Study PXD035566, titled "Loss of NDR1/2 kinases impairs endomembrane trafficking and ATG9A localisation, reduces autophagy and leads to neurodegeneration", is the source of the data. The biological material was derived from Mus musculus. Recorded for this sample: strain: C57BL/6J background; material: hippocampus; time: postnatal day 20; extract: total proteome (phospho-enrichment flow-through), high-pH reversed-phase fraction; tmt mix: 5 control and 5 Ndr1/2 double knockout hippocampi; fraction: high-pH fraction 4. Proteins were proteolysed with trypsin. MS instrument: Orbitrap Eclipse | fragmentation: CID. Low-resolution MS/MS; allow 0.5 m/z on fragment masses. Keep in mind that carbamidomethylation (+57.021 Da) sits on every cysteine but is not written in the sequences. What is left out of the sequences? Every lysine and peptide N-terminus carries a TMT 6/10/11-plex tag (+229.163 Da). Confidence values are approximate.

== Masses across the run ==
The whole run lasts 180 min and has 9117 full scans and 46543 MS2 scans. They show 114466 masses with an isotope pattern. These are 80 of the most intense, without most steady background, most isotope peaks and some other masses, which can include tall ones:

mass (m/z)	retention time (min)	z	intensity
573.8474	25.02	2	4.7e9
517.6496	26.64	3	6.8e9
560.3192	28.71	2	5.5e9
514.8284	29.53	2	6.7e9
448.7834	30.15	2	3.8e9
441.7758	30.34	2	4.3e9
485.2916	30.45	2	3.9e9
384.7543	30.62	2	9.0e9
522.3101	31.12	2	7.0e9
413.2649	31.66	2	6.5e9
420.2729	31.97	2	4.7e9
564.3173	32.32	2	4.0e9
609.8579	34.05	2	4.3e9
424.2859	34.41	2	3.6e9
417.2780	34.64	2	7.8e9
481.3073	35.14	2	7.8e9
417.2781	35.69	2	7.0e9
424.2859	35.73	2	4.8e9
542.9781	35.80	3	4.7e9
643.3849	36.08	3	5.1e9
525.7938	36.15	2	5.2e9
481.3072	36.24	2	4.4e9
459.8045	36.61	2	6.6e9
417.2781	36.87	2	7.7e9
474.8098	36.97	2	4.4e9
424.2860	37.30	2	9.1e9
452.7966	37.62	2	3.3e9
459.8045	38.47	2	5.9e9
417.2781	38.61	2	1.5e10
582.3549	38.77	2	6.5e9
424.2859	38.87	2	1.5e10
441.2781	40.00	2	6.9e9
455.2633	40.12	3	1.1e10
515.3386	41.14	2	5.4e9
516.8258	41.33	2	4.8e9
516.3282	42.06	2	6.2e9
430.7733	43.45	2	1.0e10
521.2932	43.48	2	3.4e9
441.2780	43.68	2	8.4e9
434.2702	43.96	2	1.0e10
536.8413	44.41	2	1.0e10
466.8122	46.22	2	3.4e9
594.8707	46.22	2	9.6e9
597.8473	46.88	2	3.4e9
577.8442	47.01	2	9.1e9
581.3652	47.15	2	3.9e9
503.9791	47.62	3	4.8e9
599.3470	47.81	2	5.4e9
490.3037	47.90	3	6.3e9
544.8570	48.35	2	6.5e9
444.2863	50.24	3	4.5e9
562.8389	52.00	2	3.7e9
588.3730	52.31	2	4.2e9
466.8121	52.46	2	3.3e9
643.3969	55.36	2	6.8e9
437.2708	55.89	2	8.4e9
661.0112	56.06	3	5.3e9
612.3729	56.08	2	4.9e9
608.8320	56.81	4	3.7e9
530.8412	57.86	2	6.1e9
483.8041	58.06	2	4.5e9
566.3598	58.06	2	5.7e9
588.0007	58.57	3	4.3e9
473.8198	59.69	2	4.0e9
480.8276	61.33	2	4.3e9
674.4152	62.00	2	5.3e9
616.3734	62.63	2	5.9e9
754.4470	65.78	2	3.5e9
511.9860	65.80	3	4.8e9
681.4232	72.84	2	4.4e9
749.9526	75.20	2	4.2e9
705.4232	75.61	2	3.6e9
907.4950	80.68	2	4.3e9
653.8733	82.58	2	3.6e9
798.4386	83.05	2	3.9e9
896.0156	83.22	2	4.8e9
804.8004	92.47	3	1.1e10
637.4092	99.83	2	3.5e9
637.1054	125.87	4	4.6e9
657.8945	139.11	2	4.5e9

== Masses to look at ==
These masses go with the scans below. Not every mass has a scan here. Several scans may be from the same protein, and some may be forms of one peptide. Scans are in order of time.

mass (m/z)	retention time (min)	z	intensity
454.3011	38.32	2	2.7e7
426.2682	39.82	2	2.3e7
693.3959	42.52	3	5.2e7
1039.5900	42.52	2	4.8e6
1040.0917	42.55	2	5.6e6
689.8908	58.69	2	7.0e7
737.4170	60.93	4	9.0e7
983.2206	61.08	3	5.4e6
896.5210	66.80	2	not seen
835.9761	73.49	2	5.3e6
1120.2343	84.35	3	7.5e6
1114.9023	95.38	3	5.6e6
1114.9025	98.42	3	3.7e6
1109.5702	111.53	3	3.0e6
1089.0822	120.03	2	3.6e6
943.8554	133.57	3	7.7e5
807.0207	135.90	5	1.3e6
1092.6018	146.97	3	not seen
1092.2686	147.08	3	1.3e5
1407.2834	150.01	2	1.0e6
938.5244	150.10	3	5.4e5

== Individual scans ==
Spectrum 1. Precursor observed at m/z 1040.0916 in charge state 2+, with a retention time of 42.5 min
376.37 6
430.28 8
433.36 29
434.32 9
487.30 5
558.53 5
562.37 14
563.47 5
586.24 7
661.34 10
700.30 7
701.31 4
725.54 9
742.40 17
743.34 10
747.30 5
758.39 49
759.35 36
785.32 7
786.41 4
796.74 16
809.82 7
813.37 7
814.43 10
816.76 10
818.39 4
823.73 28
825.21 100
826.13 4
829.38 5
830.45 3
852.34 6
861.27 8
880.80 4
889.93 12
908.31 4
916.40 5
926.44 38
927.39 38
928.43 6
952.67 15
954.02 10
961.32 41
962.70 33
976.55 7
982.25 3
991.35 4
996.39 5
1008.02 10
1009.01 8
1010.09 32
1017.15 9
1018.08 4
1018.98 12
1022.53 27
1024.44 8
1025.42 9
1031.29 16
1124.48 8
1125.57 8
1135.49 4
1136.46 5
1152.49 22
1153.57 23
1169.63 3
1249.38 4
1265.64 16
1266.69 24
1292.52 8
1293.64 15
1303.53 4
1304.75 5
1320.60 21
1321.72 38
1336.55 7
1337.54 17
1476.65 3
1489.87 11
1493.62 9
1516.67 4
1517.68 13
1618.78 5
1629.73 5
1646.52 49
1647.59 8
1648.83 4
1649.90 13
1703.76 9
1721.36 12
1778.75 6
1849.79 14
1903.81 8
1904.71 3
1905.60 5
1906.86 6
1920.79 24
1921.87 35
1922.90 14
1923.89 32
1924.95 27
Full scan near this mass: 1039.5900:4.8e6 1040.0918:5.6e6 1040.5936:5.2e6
Assignments:
* 376.37 = y1
* 433.36 = y2
* 562.37 = y3
* 661.34 = y4
* 758.39 = y5
* 829.38 = y6
* 926.44 = y7
* 1169.63 = y9
* 1266.69 = y10
* 1337.54 = y11
* 1493.62 = y12
* 747.30 = y12++
* 1649.90 = y14
* 825.21 = y14++
* 889.93 = y15++
* 430.28 = b2
* 487.30 = b3
* 586.24 = b4
* 742.40 = b5
* 813.37 = b6
* 1025.42 = b8
* 1153.57 = b9
* 1321.72 = b11
* 1517.68 = b13
* 1703.76 = b15
* 1152.49 = y9-NH3
* 1320.60 = y11-NH3
* 1476.65 = y12-NH3
* 725.54 = b5-NH3
* 1135.49 = b9-H2O
* 1136.46 = b9-NH3
* 1303.53 = b11-H2O
* 1304.75 = b11-NH3
* 1629.73 = b14-NH3
* 785.32 = a6
* 1293.64 = a11
* 1489.87 = a13
* 1618.78 = a14
* 1031.29 = prec-H2O++
* 434.32 = y2 iso1
* 563.47 = y3 iso1
* 743.34 = b5 iso1
Match: AEGVRAPN[+0.9840]QPAPVEGK
Probability correct: 0.50
Close rivals: AEGVRAPNQ[+0.9840]PAPVEGK (prob. 0.40)
From: Reticulon-1 (Rtn1, Q8K0T0)

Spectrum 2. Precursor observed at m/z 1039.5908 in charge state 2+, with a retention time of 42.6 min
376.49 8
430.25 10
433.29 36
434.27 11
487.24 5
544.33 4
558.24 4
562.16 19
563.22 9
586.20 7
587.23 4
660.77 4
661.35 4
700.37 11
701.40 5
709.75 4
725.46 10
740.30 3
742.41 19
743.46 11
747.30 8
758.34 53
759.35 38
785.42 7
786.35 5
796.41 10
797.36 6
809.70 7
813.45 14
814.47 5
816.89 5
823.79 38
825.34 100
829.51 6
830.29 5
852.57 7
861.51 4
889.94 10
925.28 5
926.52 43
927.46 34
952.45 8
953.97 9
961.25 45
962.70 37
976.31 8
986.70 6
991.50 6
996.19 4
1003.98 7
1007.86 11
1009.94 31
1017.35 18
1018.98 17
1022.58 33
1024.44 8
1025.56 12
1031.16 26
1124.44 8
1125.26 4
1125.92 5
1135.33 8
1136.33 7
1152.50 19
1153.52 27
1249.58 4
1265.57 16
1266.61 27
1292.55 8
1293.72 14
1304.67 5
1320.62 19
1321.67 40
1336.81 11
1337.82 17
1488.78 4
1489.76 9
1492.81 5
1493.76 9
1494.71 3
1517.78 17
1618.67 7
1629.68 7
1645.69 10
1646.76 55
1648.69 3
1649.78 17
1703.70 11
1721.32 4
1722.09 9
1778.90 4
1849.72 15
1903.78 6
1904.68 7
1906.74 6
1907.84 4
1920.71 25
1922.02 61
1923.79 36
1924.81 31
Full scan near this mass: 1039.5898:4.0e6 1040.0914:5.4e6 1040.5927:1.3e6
Assignments:
* 376.49 = y1
* 433.29 = y2
* 562.16 = y3
* 661.35 = y4
* 758.34 = y5
* 829.51 = y6
* 926.52 = y7
* 1265.57 = y10
* 1336.81 = y11
* 1492.81 = y12
* 747.30 = y12++
* 1648.69 = y14
* 825.34 = y14++
* 889.94 = y15++
* 430.25 = b2
* 487.24 = b3
* 586.20 = b4
* 742.41 = b5
* 813.45 = b6
* 1024.44 = b8
* 1152.50 = b9
* 1249.58 = b10
* 1320.62 = b11
* 1645.69 = b14
* 544.33 = y3-H2O
* 740.30 = y5-H2O
* 725.46 = b5-NH3
* 558.24 = a4
* 785.42 = a6
* 1292.55 = a11
* 1488.78 = a13
* 796.41 = b6-NH3 or y13++
* 434.27 = y2 iso1
* 563.22 = y3 iso1
* 743.46 = b5 iso1
* 814.47 = b6 iso1
Match: AEGVRAPNQPAPVEGK
Probability correct: 0.99
From: Reticulon-1 (Rtn1, Q8K0T0)

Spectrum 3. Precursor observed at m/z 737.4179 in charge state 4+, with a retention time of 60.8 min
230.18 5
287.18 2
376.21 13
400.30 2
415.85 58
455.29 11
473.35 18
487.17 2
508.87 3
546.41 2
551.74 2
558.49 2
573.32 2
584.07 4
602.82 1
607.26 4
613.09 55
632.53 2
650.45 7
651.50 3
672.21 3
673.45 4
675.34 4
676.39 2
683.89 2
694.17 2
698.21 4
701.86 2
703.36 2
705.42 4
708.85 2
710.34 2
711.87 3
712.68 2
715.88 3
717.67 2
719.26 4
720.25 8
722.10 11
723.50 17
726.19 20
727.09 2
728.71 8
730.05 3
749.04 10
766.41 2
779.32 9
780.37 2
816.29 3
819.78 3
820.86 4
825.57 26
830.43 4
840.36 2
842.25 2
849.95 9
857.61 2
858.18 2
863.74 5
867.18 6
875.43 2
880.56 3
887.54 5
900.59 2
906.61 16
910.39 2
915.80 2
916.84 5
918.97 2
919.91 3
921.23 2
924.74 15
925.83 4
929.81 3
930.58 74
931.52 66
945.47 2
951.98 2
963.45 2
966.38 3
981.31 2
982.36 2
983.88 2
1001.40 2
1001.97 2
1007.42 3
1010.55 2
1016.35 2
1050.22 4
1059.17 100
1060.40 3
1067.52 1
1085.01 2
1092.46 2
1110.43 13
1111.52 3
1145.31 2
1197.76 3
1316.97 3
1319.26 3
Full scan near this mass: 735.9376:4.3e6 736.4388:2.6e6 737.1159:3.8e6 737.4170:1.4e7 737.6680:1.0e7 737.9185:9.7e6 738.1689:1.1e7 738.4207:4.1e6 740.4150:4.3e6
Assignments:
* 376.21 = y1
* 473.35 = y2
* 830.43 = y3
* 415.85 = y3++
* 749.04 = y10++
* 613.09 = y13+++
* 723.50 = y16+++
* 849.95 = y19+++
* 400.30 = b2
* 487.17 = b3
* 650.45 = b4
* 779.32 = b5
* 880.56 = b6
* 1110.43 = b8
* 726.19 = b11++
* 1059.17 = b18++
* 825.57 = b19+++
* 455.29 = y2-H2O
* 651.50 = b4 iso1
* 780.37 = b5 iso1
* 1111.52 = b8 iso1
Match: GLSYETTESPRPVGQVADKPK
Probability correct: 0.99
From: Reticulon-1 (Rtn1, Q8K0T0)

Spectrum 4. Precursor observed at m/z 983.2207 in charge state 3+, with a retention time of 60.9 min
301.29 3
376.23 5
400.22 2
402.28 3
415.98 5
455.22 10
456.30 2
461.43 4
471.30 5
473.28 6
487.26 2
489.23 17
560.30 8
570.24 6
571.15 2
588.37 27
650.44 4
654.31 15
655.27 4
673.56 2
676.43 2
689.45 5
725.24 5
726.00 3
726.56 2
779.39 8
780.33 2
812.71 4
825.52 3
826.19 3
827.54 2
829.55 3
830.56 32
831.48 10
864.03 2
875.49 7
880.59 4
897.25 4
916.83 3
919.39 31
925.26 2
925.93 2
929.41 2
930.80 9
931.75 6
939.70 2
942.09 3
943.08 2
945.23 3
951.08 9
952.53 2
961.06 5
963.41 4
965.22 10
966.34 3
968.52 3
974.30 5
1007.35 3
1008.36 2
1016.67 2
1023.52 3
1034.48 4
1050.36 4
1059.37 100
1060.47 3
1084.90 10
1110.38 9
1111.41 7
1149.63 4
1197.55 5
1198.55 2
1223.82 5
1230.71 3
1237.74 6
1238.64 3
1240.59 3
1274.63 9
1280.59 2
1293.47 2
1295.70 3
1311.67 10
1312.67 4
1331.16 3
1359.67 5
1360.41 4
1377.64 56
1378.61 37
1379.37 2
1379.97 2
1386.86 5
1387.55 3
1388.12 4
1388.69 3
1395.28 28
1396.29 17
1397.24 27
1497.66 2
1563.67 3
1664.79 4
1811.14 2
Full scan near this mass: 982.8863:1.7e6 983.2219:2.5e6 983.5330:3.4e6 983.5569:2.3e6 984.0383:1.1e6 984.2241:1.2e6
Assignments:
* 376.23 = y1
* 830.56 = y3
* 1016.67 = y5
* 875.49 = y12++
* 919.39 = y13++
* 1084.90 = y16++
* 1230.71 = y18++
* 1274.63 = y19++
* 400.22 = b2
* 487.26 = b3
* 650.44 = b4
* 779.39 = b5
* 880.59 = b6
* 1110.38 = b8
* 1197.55 = b9
* 1059.37 = b18++
* 1237.74 = b19++
* 455.22 = y2-H2O
* 963.41 = b7-H2O
* 780.33 = b5 iso1
* 831.48 = y3 iso1
* 1111.41 = b8 iso1
* 1198.55 = b9 iso1
Match: GLSYETTESPRPVGQVADKPK picked at isotope +1
Probability correct: 0.90
Close rivals: GLSYETTESPRPVGQ[+0.9840]VADKPK (prob. 0.05)
From: Reticulon-1 (Rtn1, Q8K0T0)

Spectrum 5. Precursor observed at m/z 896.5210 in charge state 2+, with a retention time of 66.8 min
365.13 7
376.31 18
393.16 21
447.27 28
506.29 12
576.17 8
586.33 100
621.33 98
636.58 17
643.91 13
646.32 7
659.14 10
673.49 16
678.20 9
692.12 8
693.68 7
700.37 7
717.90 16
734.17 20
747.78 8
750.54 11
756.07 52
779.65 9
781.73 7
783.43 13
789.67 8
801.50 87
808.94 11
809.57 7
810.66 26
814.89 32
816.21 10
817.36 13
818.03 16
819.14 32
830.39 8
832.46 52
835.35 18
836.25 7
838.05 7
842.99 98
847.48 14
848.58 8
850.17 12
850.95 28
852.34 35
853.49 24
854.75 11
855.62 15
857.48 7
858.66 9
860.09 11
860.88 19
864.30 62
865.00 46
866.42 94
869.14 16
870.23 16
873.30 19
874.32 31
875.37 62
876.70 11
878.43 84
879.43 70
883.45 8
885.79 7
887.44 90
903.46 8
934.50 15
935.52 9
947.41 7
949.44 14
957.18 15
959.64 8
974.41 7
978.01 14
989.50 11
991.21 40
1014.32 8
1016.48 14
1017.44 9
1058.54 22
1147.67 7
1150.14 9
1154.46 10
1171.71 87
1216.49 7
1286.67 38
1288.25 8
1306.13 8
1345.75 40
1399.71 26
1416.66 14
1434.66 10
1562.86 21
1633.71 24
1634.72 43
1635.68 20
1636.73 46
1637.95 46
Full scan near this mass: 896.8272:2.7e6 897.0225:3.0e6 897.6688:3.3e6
Assignments:
* 376.31 = y1
* 447.27 = y2
* 801.50 = y5
* 1058.54 = y7
* 1171.71 = y8
* 586.33 = y8++
* 1286.67 = y9
* 643.91 = y9++
* 393.16 = b1
* 506.29 = b2
* 621.33 = b3
* 835.35 = b5
* 1345.75 = b9
* 673.49 = b9++
* 1416.66 = b10
* 783.43 = y5-H2O
* 817.36 = b5-H2O
* 974.41 = b6-NH3
* 365.13 = a1
* 1399.71 = y10 or b10-NH3
* 887.44 = prec-H2O++
* 836.25 = b5 iso1
Match: YIDITRPQEAK
Probability correct: 0.99
From: Reticulon-1 (Rtn1, Q8K0T0)

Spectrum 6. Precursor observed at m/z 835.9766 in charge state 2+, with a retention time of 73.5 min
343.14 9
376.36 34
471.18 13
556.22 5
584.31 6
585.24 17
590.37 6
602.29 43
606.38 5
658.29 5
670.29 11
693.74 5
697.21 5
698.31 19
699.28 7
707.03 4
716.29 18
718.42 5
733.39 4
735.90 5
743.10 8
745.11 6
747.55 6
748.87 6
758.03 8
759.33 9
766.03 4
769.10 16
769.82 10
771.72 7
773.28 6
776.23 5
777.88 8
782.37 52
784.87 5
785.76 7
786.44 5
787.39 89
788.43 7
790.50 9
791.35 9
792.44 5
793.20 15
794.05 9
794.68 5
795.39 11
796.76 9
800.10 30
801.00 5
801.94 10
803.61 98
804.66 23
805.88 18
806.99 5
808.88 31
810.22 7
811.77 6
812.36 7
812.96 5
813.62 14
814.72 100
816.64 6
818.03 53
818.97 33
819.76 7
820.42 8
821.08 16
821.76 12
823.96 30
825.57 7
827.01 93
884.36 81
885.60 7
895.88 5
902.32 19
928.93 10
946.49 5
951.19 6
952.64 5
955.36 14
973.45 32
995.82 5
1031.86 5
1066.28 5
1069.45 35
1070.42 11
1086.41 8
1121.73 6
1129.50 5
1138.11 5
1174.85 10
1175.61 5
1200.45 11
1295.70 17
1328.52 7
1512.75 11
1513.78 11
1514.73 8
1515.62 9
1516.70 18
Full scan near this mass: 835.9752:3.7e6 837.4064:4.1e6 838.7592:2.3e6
Assignments:
* 376.36 = y1
* 602.29 = y3
* 716.29 = y4
* 787.39 = y5
* 902.32 = y6
* 973.45 = y7
* 1086.41 = y8
* 1200.45 = y9
* 1328.52 = y10
* 343.14 = b1
* 471.18 = b2
* 585.24 = b3
* 698.31 = b4
* 884.36 = b6
* 1069.45 = b8
* 1295.70 = b10
* 584.31 = y3-H2O
* 670.29 = a4
* 955.36 = b7 or y7-H2O
* 827.01 = prec-H2O++
* 788.43 = y5 iso1
* 1070.42 = b8 iso1
Match: LQNIADANPEK
Probability correct: 0.99
From: Lysosomal-trafficking regulator (Lyst, P97412)

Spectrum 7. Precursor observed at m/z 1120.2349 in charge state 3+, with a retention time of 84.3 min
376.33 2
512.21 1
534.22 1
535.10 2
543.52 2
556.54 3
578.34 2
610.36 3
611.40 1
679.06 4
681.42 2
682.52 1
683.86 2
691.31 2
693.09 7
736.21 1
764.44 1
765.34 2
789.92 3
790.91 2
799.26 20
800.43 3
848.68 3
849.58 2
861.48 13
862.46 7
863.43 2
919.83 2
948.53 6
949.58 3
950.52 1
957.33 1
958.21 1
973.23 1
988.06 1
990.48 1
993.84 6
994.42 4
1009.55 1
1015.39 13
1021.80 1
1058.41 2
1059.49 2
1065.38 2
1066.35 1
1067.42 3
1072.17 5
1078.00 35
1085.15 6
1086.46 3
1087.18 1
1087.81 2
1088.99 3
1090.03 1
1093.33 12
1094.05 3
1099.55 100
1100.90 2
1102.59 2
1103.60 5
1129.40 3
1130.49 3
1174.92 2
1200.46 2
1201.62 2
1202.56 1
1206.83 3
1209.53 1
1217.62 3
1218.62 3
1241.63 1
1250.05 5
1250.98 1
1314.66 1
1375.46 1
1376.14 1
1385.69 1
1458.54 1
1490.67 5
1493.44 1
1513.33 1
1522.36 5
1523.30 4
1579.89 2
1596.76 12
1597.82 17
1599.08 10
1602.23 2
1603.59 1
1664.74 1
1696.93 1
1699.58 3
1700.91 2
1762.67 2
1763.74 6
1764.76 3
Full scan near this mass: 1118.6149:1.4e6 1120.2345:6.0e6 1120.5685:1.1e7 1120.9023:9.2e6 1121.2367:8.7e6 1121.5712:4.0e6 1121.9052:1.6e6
Assignments:
* 861.48 = y6
* 948.53 = y7
* 1200.46 = y9
* 1596.76 = y13
* 799.26 = y13++
* 848.68 = y14++
* 1072.17 = y19++
* 610.36 = b4
* 681.42 = b5
* 1058.41 = b8
* 1129.40 = b9
* 1762.67 = b16
* 611.40 = b4 iso1
* 682.52 = b5 iso1
* 862.46 = y6 iso1
* 949.58 = y7 iso1
* 1201.62 = y9 iso1
Match: SPPVAM[+15.9949]ETASTGM[+15.9949]AAVPDALDHSPSSTLK
Probability correct: 0.99
From: Reticulon-1 (Rtn1, Q8K0T0)

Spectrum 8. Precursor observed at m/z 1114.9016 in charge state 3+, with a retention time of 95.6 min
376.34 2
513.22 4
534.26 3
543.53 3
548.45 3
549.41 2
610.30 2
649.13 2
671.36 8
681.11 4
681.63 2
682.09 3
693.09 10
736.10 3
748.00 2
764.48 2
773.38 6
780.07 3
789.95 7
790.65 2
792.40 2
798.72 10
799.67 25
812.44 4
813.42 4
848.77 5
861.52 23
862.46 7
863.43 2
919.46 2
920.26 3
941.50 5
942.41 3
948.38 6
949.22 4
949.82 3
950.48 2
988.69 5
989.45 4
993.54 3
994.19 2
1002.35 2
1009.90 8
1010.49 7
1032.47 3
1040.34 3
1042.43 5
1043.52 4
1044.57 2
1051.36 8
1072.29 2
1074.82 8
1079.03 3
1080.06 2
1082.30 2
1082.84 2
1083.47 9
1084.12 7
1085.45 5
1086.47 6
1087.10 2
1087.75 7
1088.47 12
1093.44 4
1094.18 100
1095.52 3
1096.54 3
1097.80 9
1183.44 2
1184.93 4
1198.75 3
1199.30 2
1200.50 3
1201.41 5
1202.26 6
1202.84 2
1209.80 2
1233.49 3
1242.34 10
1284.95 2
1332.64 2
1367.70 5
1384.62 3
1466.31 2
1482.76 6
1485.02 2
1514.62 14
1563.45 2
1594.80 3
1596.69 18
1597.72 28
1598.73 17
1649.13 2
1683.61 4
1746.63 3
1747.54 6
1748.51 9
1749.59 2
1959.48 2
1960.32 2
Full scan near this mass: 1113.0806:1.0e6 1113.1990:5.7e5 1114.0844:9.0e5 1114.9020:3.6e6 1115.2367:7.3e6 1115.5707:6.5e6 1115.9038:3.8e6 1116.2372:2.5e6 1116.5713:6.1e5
Against scan 7, this peptide measures about 16.00 Da lighter. Shared peaks include that scan's b4, y6 and y13. Shifted by that mass: that scan's b8 to 1042.43.
Assignments:
* 376.34 = y1
* 764.48 = y5
* 861.52 = y6
* 1384.62 = y11
* 693.09 = y11++
* 1596.69 = y13
* 798.72 = y13++
* 1009.90 = y28+++
* 610.30 = b4
* 812.44 = b6
* 941.50 = b7
* 1042.43 = b8
* 1482.76 = y12-NH3
* 1095.52 = b9-H2O
* 862.46 = y6 iso1
* 942.41 = b7 iso1
* 1043.52 = b8 iso1
* 1096.54 = b9-H2O iso1
Match: SPPVAMETASTGM[+15.9949]AAVPDALDHSPSSTLK
Probability correct: 0.99
From: Reticulon-1 (Rtn1, Q8K0T0)

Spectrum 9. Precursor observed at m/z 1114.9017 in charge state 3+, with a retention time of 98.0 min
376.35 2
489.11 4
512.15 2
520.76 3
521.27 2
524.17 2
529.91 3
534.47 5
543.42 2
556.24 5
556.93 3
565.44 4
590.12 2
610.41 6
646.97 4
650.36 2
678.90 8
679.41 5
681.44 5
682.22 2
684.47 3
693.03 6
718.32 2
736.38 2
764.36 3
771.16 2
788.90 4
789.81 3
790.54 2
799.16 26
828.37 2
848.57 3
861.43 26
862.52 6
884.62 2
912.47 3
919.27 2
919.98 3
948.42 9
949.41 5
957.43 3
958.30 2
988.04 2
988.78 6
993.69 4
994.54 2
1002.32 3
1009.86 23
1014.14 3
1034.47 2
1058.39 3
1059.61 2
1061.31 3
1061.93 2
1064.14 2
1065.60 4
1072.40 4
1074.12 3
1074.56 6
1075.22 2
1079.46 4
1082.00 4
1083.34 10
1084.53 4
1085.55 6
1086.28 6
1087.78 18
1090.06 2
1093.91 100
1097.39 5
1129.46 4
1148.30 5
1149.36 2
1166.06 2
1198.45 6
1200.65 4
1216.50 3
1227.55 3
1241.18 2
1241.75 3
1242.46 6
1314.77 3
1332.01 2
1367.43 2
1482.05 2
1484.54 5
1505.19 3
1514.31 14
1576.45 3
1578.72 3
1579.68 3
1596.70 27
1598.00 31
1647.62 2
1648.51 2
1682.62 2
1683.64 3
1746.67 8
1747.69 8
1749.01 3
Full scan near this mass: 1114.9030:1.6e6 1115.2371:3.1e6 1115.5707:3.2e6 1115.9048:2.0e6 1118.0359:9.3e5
The same precursor as scan 8, but 2 min later. A modification may sit on another residue here, which would move the fragments between the two sites. The peaks in common include that scan's b4, y5, y6, y13, y13++ and y28+++.
Assignments:
* 764.36 = y5
* 861.43 = y6
* 948.42 = y7
* 1085.55 = y8
* 1200.65 = y9
* 1596.70 = y13
* 799.16 = y13++
* 848.57 = y14++
* 1009.86 = y28+++
* 610.41 = b4
* 681.44 = b5
* 828.37 = b6
* 957.43 = b7
* 1058.39 = b8
* 1216.50 = b10
* 1647.62 = b15
* 1746.67 = b16
* 1578.72 = y13-H2O
* 678.90 = b12-H2O++
* 862.52 = y6 iso1
* 949.41 = y7 iso1
* 958.30 = b7 iso1
* 1648.51 = b15 iso1
* 1747.69 = b16 iso1
Match: SPPVAM[+15.9949]ETASTGMAAVPDALDHSPSSTLK
Probability correct: 0.99
From: Reticulon-1 (Rtn1, Q8K0T0)

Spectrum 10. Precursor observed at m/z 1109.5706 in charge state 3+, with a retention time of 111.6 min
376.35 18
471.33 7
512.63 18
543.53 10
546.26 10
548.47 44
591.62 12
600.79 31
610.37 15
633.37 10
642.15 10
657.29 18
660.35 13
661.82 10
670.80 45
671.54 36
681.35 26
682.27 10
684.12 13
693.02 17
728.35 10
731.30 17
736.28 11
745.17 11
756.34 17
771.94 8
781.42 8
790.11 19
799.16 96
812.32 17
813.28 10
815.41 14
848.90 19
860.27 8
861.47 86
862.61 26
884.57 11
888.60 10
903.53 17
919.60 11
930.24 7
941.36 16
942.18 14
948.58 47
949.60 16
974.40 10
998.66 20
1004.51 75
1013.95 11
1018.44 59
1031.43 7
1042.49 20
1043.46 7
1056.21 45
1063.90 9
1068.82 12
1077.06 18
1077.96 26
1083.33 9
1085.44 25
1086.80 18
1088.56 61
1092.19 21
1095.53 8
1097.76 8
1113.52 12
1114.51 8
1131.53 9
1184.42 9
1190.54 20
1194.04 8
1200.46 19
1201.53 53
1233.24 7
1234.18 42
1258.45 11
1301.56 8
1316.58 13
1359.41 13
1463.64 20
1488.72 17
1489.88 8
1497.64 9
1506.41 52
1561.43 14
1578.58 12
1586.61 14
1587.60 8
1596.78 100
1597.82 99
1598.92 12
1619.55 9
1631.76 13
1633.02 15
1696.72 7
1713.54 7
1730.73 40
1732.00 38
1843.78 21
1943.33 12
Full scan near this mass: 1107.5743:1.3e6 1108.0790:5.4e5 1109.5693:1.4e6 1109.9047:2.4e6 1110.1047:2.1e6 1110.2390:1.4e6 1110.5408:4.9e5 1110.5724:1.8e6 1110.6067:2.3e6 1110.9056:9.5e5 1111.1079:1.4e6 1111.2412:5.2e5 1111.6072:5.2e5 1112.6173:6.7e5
Against scan 8, the neutral mass is about 15.99 Da lighter. The peaks in common include scan 8's b6, b7, b8, y1, y6, y11++, y13 and y13++.
Assignments:
* 376.35 = y1
* 861.47 = y6
* 948.58 = y7
* 693.02 = y11++
* 1596.78 = y13
* 799.16 = y13++
* 848.90 = y14++
* 919.60 = y16++
* 1013.95 = y18++
* 1194.04 = y22++
* 1359.41 = y25++
* 610.37 = b4
* 681.35 = b5
* 812.32 = b6
* 941.36 = b7
* 1042.49 = b8
* 1113.52 = b9
* 1301.56 = b11
* 1631.76 = b15
* 1730.73 = b16
* 1190.54 = b22++
* 471.33 = y2-H2O
* 660.35 = y4-NH3
* 1095.53 = b9-H2O
* 771.94 = b14-H2O++
* 1316.58 = b25-H2O++
* 600.79 = y9++ or b10++
* 657.29 = y10++ or y17+++
* 1004.51 = y28+++ or y18-H2O++
* 1063.90 = y19++ or b20++
* 1085.44 = y8 or a9
* 1200.46 = y9 or b10
* 682.27 = b5 iso1
* 813.28 = b6 iso1
* 862.61 = y6 iso1
* 949.60 = y7 iso1
* 1043.46 = b8 iso1
* 1114.51 = b9 iso1
* 1597.82 = y13 iso1
Match: SPPVAMETASTGMAAVPDALDHSPSSTLK
Probability correct: 0.99
From: Reticulon-1 (Rtn1, Q8K0T0)

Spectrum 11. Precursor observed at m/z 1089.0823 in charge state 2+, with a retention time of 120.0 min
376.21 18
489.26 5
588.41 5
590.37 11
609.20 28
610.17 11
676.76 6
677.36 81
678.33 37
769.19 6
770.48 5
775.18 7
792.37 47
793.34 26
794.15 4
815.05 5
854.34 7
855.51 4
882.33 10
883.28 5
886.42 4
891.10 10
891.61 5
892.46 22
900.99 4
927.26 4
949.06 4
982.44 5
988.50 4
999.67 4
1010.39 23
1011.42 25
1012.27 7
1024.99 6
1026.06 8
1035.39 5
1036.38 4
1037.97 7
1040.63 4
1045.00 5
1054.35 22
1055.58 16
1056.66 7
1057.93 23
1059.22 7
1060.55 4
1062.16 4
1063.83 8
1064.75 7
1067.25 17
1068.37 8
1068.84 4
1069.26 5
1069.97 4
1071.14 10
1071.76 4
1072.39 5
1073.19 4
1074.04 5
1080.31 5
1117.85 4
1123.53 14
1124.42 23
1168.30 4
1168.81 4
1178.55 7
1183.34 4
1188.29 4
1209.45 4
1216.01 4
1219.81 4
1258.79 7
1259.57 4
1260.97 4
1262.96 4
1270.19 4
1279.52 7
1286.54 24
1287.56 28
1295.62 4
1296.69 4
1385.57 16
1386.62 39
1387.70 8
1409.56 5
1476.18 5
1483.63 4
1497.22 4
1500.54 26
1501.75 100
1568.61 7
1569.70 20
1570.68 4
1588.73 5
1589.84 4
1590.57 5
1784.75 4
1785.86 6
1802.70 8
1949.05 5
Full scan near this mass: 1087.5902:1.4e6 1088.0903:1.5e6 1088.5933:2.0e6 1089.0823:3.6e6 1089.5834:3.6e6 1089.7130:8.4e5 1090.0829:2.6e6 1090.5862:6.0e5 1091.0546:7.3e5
Assignments:
* 376.21 = y1
* 489.26 = y2
* 590.37 = y3
* 677.36 = y4
* 792.37 = y5
* 1054.35 = y7
* 1295.62 = y9
* 609.20 = b3
* 769.19 = b4
* 882.33 = b5
* 1010.39 = b6
* 1123.53 = b7
* 1286.54 = b8
* 1385.57 = b9
* 1500.54 = b10
* 1483.63 = b10-NH3
* 1569.70 = b11-H2O
* 854.34 = a5
* 982.44 = a6
* 610.17 = b3 iso1
* 678.33 = y4 iso1
* 793.34 = y5 iso1
* 883.28 = b5 iso1
Match: YTDCLQLYVN[+0.9840]STLK
Probability correct: 0.99
From: Reticulon-1 (Rtn1, Q8K0T0)

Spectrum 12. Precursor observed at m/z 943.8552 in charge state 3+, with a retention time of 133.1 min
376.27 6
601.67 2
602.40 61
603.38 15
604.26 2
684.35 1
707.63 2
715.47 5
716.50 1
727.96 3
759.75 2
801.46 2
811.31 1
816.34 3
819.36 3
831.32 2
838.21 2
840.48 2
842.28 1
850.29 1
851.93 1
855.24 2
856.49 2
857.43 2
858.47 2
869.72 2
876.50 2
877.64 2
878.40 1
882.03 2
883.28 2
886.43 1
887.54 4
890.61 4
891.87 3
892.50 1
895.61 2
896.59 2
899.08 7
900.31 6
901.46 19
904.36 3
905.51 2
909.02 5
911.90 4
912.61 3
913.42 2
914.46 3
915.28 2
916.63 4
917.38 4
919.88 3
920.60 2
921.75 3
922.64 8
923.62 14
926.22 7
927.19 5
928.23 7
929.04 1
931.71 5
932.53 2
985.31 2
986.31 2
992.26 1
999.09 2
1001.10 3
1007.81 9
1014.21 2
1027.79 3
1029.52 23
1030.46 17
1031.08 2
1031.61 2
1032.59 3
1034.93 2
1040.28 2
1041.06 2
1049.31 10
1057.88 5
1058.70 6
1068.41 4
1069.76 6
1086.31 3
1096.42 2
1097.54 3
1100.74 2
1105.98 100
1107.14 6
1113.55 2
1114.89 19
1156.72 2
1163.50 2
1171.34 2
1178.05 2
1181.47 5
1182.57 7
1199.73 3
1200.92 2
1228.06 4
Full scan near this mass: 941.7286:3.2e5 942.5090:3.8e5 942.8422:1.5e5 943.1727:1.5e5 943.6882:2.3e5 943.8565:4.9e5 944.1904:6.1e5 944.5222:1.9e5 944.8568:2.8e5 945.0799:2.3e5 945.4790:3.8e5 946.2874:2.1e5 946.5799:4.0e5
Assignments:
* 376.27 = y1
* 602.40 = y3
* 715.47 = y4
* 901.46 = y14++
* 1029.52 = b7
* 1007.81 = b16++
* 1114.89 = b18++
* 1049.31 = b17-H2O++
* 1105.98 = b18-H2O++
* 603.38 = y3 iso1
* 716.50 = y4 iso1
* 1030.46 = b7 iso1
Match: ITLTEIEPPLM[+15.9949]TATQETIPEK
Probability correct: 0.90
From: Reticulon-1 (Rtn1, Q8K0T0)

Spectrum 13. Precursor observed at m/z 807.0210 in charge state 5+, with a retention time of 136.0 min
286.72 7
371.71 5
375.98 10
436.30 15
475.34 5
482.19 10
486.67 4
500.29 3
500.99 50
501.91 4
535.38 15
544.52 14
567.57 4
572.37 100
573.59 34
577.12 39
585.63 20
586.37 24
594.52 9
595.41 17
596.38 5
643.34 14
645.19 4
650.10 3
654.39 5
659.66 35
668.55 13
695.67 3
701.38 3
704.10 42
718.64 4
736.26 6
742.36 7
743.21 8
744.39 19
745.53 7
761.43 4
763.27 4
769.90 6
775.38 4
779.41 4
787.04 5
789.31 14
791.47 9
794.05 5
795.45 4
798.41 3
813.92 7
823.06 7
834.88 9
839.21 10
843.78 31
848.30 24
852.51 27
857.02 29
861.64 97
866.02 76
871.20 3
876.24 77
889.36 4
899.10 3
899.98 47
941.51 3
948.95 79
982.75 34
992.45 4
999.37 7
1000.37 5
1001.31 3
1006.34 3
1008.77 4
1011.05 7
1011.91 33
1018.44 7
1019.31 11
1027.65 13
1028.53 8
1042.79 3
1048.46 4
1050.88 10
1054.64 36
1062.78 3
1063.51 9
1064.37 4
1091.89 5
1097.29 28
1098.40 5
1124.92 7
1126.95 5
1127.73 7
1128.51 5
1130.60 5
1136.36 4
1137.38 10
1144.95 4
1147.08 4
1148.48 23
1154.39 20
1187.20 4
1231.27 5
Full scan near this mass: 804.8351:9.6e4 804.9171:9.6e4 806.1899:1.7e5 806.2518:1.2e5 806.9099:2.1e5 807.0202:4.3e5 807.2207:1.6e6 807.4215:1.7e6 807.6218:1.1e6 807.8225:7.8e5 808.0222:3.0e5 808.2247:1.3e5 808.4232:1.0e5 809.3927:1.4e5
Assignments:
* 475.34 = y2
* 572.37 = y3
* 643.34 = y4
* 744.39 = y5
* 789.31 = y19+++
* 876.24 = y21+++
* 899.98 = y22+++
* 948.95 = y23+++
* 1054.64 = y26+++
* 482.19 = b2
* 595.41 = b3
* 742.36 = b4
* 436.30 = b5++
* 500.99 = b6++
* 544.52 = b7++
* 668.55 = b9++
* 704.10 = b10++
* 843.78 = y6 or y20+++
* 596.38 = b3 iso1
* 745.53 = y5 iso1
Match: DHLFEESTFAPYIDELSDEQHRVSLVTAPVK
Probability correct: 0.99
From: Reticulon-1 (Rtn1, Q8K0T0)

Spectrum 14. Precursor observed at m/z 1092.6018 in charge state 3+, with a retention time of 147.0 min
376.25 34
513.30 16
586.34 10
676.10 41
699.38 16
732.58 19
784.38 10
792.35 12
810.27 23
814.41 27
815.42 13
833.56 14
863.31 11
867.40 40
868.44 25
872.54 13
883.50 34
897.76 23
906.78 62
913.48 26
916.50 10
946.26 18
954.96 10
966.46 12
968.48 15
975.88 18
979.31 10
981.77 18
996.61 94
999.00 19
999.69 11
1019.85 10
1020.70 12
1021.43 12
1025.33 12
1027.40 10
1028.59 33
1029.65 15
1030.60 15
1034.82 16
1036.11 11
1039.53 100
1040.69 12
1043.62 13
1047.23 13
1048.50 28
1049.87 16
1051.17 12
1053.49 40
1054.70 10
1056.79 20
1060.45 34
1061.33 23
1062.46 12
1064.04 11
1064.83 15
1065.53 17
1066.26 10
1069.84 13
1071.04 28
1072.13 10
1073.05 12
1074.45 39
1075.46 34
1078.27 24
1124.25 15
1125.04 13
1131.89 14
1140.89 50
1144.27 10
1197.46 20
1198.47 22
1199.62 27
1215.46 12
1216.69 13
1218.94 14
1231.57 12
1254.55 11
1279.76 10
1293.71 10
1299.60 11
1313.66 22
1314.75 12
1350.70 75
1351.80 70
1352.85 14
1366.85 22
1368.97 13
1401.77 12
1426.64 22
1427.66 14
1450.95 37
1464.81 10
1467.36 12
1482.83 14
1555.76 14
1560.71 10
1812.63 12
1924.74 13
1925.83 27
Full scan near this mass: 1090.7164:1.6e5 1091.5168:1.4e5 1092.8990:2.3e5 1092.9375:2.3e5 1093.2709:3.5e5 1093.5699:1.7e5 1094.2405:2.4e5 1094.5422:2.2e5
Assignments:
* 376.25 = y1
* 513.30 = y2
* 810.27 = y5
* 867.40 = y6
* 966.46 = y7
* 1053.49 = y8
* 1350.70 = y11
* 676.10 = y11++
* 732.58 = y12++
* 981.77 = y16++
* 1039.53 = y17++
* 1124.25 = y19++
* 1231.57 = y21++
* 586.34 = b4
* 699.38 = b5
* 814.41 = b6
* 913.48 = b7
* 1028.59 = b8
* 1198.47 = b10
* 1313.66 = b11
* 1426.64 = b12
* 906.78 = b15++
* 815.42 = b6 iso1
* 868.44 = y6 iso1
* 1029.65 = b8 iso1
* 1314.75 = b11 iso1
* 1351.80 = y11 iso1
* 1427.66 = b12 iso1
Match: DAAVLDVDGLDIQQELPSLSVGPSLHK picked at isotope +1
Probability correct: 0.90
Close rivals: DAAVLDVDGLDIQ[+0.9840]QELPSLSVGPSLHK (prob. 0.10)
From: Lysosomal-trafficking regulator (Lyst, P97412)

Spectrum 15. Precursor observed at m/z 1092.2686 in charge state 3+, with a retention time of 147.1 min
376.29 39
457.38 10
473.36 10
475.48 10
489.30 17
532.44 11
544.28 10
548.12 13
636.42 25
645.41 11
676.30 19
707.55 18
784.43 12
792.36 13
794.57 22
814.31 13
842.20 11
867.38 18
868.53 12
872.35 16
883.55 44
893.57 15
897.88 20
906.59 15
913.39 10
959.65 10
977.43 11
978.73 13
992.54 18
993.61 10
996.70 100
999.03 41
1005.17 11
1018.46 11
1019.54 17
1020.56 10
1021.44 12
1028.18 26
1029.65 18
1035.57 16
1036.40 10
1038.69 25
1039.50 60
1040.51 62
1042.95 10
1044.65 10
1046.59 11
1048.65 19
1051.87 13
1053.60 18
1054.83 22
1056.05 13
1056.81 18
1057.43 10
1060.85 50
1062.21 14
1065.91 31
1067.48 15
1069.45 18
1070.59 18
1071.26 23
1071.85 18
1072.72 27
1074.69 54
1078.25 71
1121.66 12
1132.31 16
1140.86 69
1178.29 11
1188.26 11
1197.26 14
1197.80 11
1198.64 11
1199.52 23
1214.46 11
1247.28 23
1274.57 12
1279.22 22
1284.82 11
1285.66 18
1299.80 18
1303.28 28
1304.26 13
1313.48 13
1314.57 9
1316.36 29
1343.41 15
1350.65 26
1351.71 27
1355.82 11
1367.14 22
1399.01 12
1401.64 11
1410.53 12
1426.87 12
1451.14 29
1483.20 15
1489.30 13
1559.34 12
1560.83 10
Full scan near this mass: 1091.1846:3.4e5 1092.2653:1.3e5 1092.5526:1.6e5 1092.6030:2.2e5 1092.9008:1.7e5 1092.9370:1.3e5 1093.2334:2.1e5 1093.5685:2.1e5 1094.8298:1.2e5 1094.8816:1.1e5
Assignments:
* 376.29 = y1
* 867.38 = y6
* 1053.60 = y8
* 1350.65 = y11
* 1039.50 = y17++
* 814.31 = b6
* 913.39 = b7
* 1313.48 = b11
* 906.59 = b15++
* 792.36 = y5-H2O
* 1067.48 = b9-H2O
* 868.53 = y6 iso1
* 1314.57 = b11 iso1
* 1351.71 = y11 iso1
Match: DAAVLDVDGLDIQQELPSLSVGPSLHK
Probability correct: 0.90
From: Lysosomal-trafficking regulator (Lyst, P97412)

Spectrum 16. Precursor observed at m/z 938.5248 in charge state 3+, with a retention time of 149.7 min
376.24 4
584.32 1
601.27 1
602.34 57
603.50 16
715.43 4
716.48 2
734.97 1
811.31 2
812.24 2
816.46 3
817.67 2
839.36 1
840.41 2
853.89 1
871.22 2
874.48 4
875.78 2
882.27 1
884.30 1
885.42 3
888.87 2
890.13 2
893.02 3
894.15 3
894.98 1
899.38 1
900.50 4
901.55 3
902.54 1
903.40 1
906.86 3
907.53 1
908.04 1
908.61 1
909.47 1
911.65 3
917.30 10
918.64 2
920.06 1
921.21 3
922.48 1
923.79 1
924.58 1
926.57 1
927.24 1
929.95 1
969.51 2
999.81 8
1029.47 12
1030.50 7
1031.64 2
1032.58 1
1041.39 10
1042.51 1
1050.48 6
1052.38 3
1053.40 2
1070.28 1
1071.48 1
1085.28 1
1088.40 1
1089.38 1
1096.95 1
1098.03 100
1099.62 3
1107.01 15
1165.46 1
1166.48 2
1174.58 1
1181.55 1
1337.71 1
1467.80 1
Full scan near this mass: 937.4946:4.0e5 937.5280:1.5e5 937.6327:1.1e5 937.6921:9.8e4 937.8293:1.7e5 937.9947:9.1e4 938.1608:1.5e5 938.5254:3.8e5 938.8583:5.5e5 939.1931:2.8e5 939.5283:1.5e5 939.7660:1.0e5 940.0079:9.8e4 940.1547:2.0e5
Relative to scan 12, the neutral mass is about 15.99 Da lighter. Shared peaks include that scan's b7, y1, y3 and y4. Moved by the same mass, divided by the ion's charge: scan 12's b18++ to 1107.01, y14++ to 893.02.
Assignments:
* 376.24 = y1
* 602.34 = y3
* 715.43 = y4
* 816.46 = y5
* 893.02 = y14++
* 900.50 = b6
* 1029.47 = b7
* 1050.48 = b17++
* 1107.01 = b18++
* 1098.03 = b18-H2O++
* 1041.39 = b17-H2O++ or b17-NH3++
* 603.50 = y3 iso1
* 716.48 = y4 iso1
* 901.55 = b6 iso1
* 1030.50 = b7 iso1
Match: ITLTEIEPPLMTATQETIPEK
Probability correct: 0.90
From: Reticulon-1 (Rtn1, Q8K0T0)

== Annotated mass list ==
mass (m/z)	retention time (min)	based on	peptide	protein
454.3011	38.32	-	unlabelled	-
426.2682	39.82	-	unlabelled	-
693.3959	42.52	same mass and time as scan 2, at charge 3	AEGVRAPNQPAPVEGK	Rtn1
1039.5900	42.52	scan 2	AEGVRAPNQPAPVEGK	Rtn1
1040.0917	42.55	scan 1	AEGVRAPN[+0.9840]QPAPVEGK (uncertain)	Rtn1
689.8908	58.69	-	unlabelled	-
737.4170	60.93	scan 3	GLSYETTESPRPVGQVADKPK	Rtn1
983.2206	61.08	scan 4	GLSYETTESPRPVGQVADKPK picked at isotope +1	Rtn1
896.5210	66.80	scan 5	YIDITRPQEAK	Rtn1
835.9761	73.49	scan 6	LQNIADANPEK	Lyst
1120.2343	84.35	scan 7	SPPVAM[+15.9949]ETASTGM[+15.9949]AAVPDALDHSPSSTLK	Rtn1
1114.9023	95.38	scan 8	SPPVAMETASTGM[+15.9949]AAVPDALDHSPSSTLK	Rtn1
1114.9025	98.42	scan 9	SPPVAM[+15.9949]ETASTGMAAVPDALDHSPSSTLK	Rtn1
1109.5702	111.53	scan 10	SPPVAMETASTGMAAVPDALDHSPSSTLK	Rtn1
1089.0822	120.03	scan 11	YTDCLQLYVN[+0.9840]STLK	Rtn1
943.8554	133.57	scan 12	ITLTEIEPPLM[+15.9949]TATQETIPEK	Rtn1
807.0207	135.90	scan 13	DHLFEESTFAPYIDELSDEQHRVSLVTAPVK	Rtn1
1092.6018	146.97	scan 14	DAAVLDVDGLDIQQELPSLSVGPSLHK picked at isotope +1	Lyst
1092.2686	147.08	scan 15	DAAVLDVDGLDIQQELPSLSVGPSLHK	Lyst
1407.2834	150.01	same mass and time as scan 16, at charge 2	ITLTEIEPPLMTATQETIPEK	Rtn1
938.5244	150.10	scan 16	ITLTEIEPPLMTATQETIPEK	Rtn1

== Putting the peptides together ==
- Scans 1, 2, 3, 4, 5, 7, 8, 9, 10, 11, 12, 13 and 16: 7 peptides of Reticulon-1 (Rtn1, Q8K0T0). These scans cover residues 70-98, 196-206, 233-248, 252-303, 365-385 and 679-692 of its 780 residues.
- Scans 6, 14 and 15: 2 peptides of Lysosomal-trafficking regulator (Lyst, P97412). These scans cover residues 833-859 and 2126-2136 of its 3788 residues.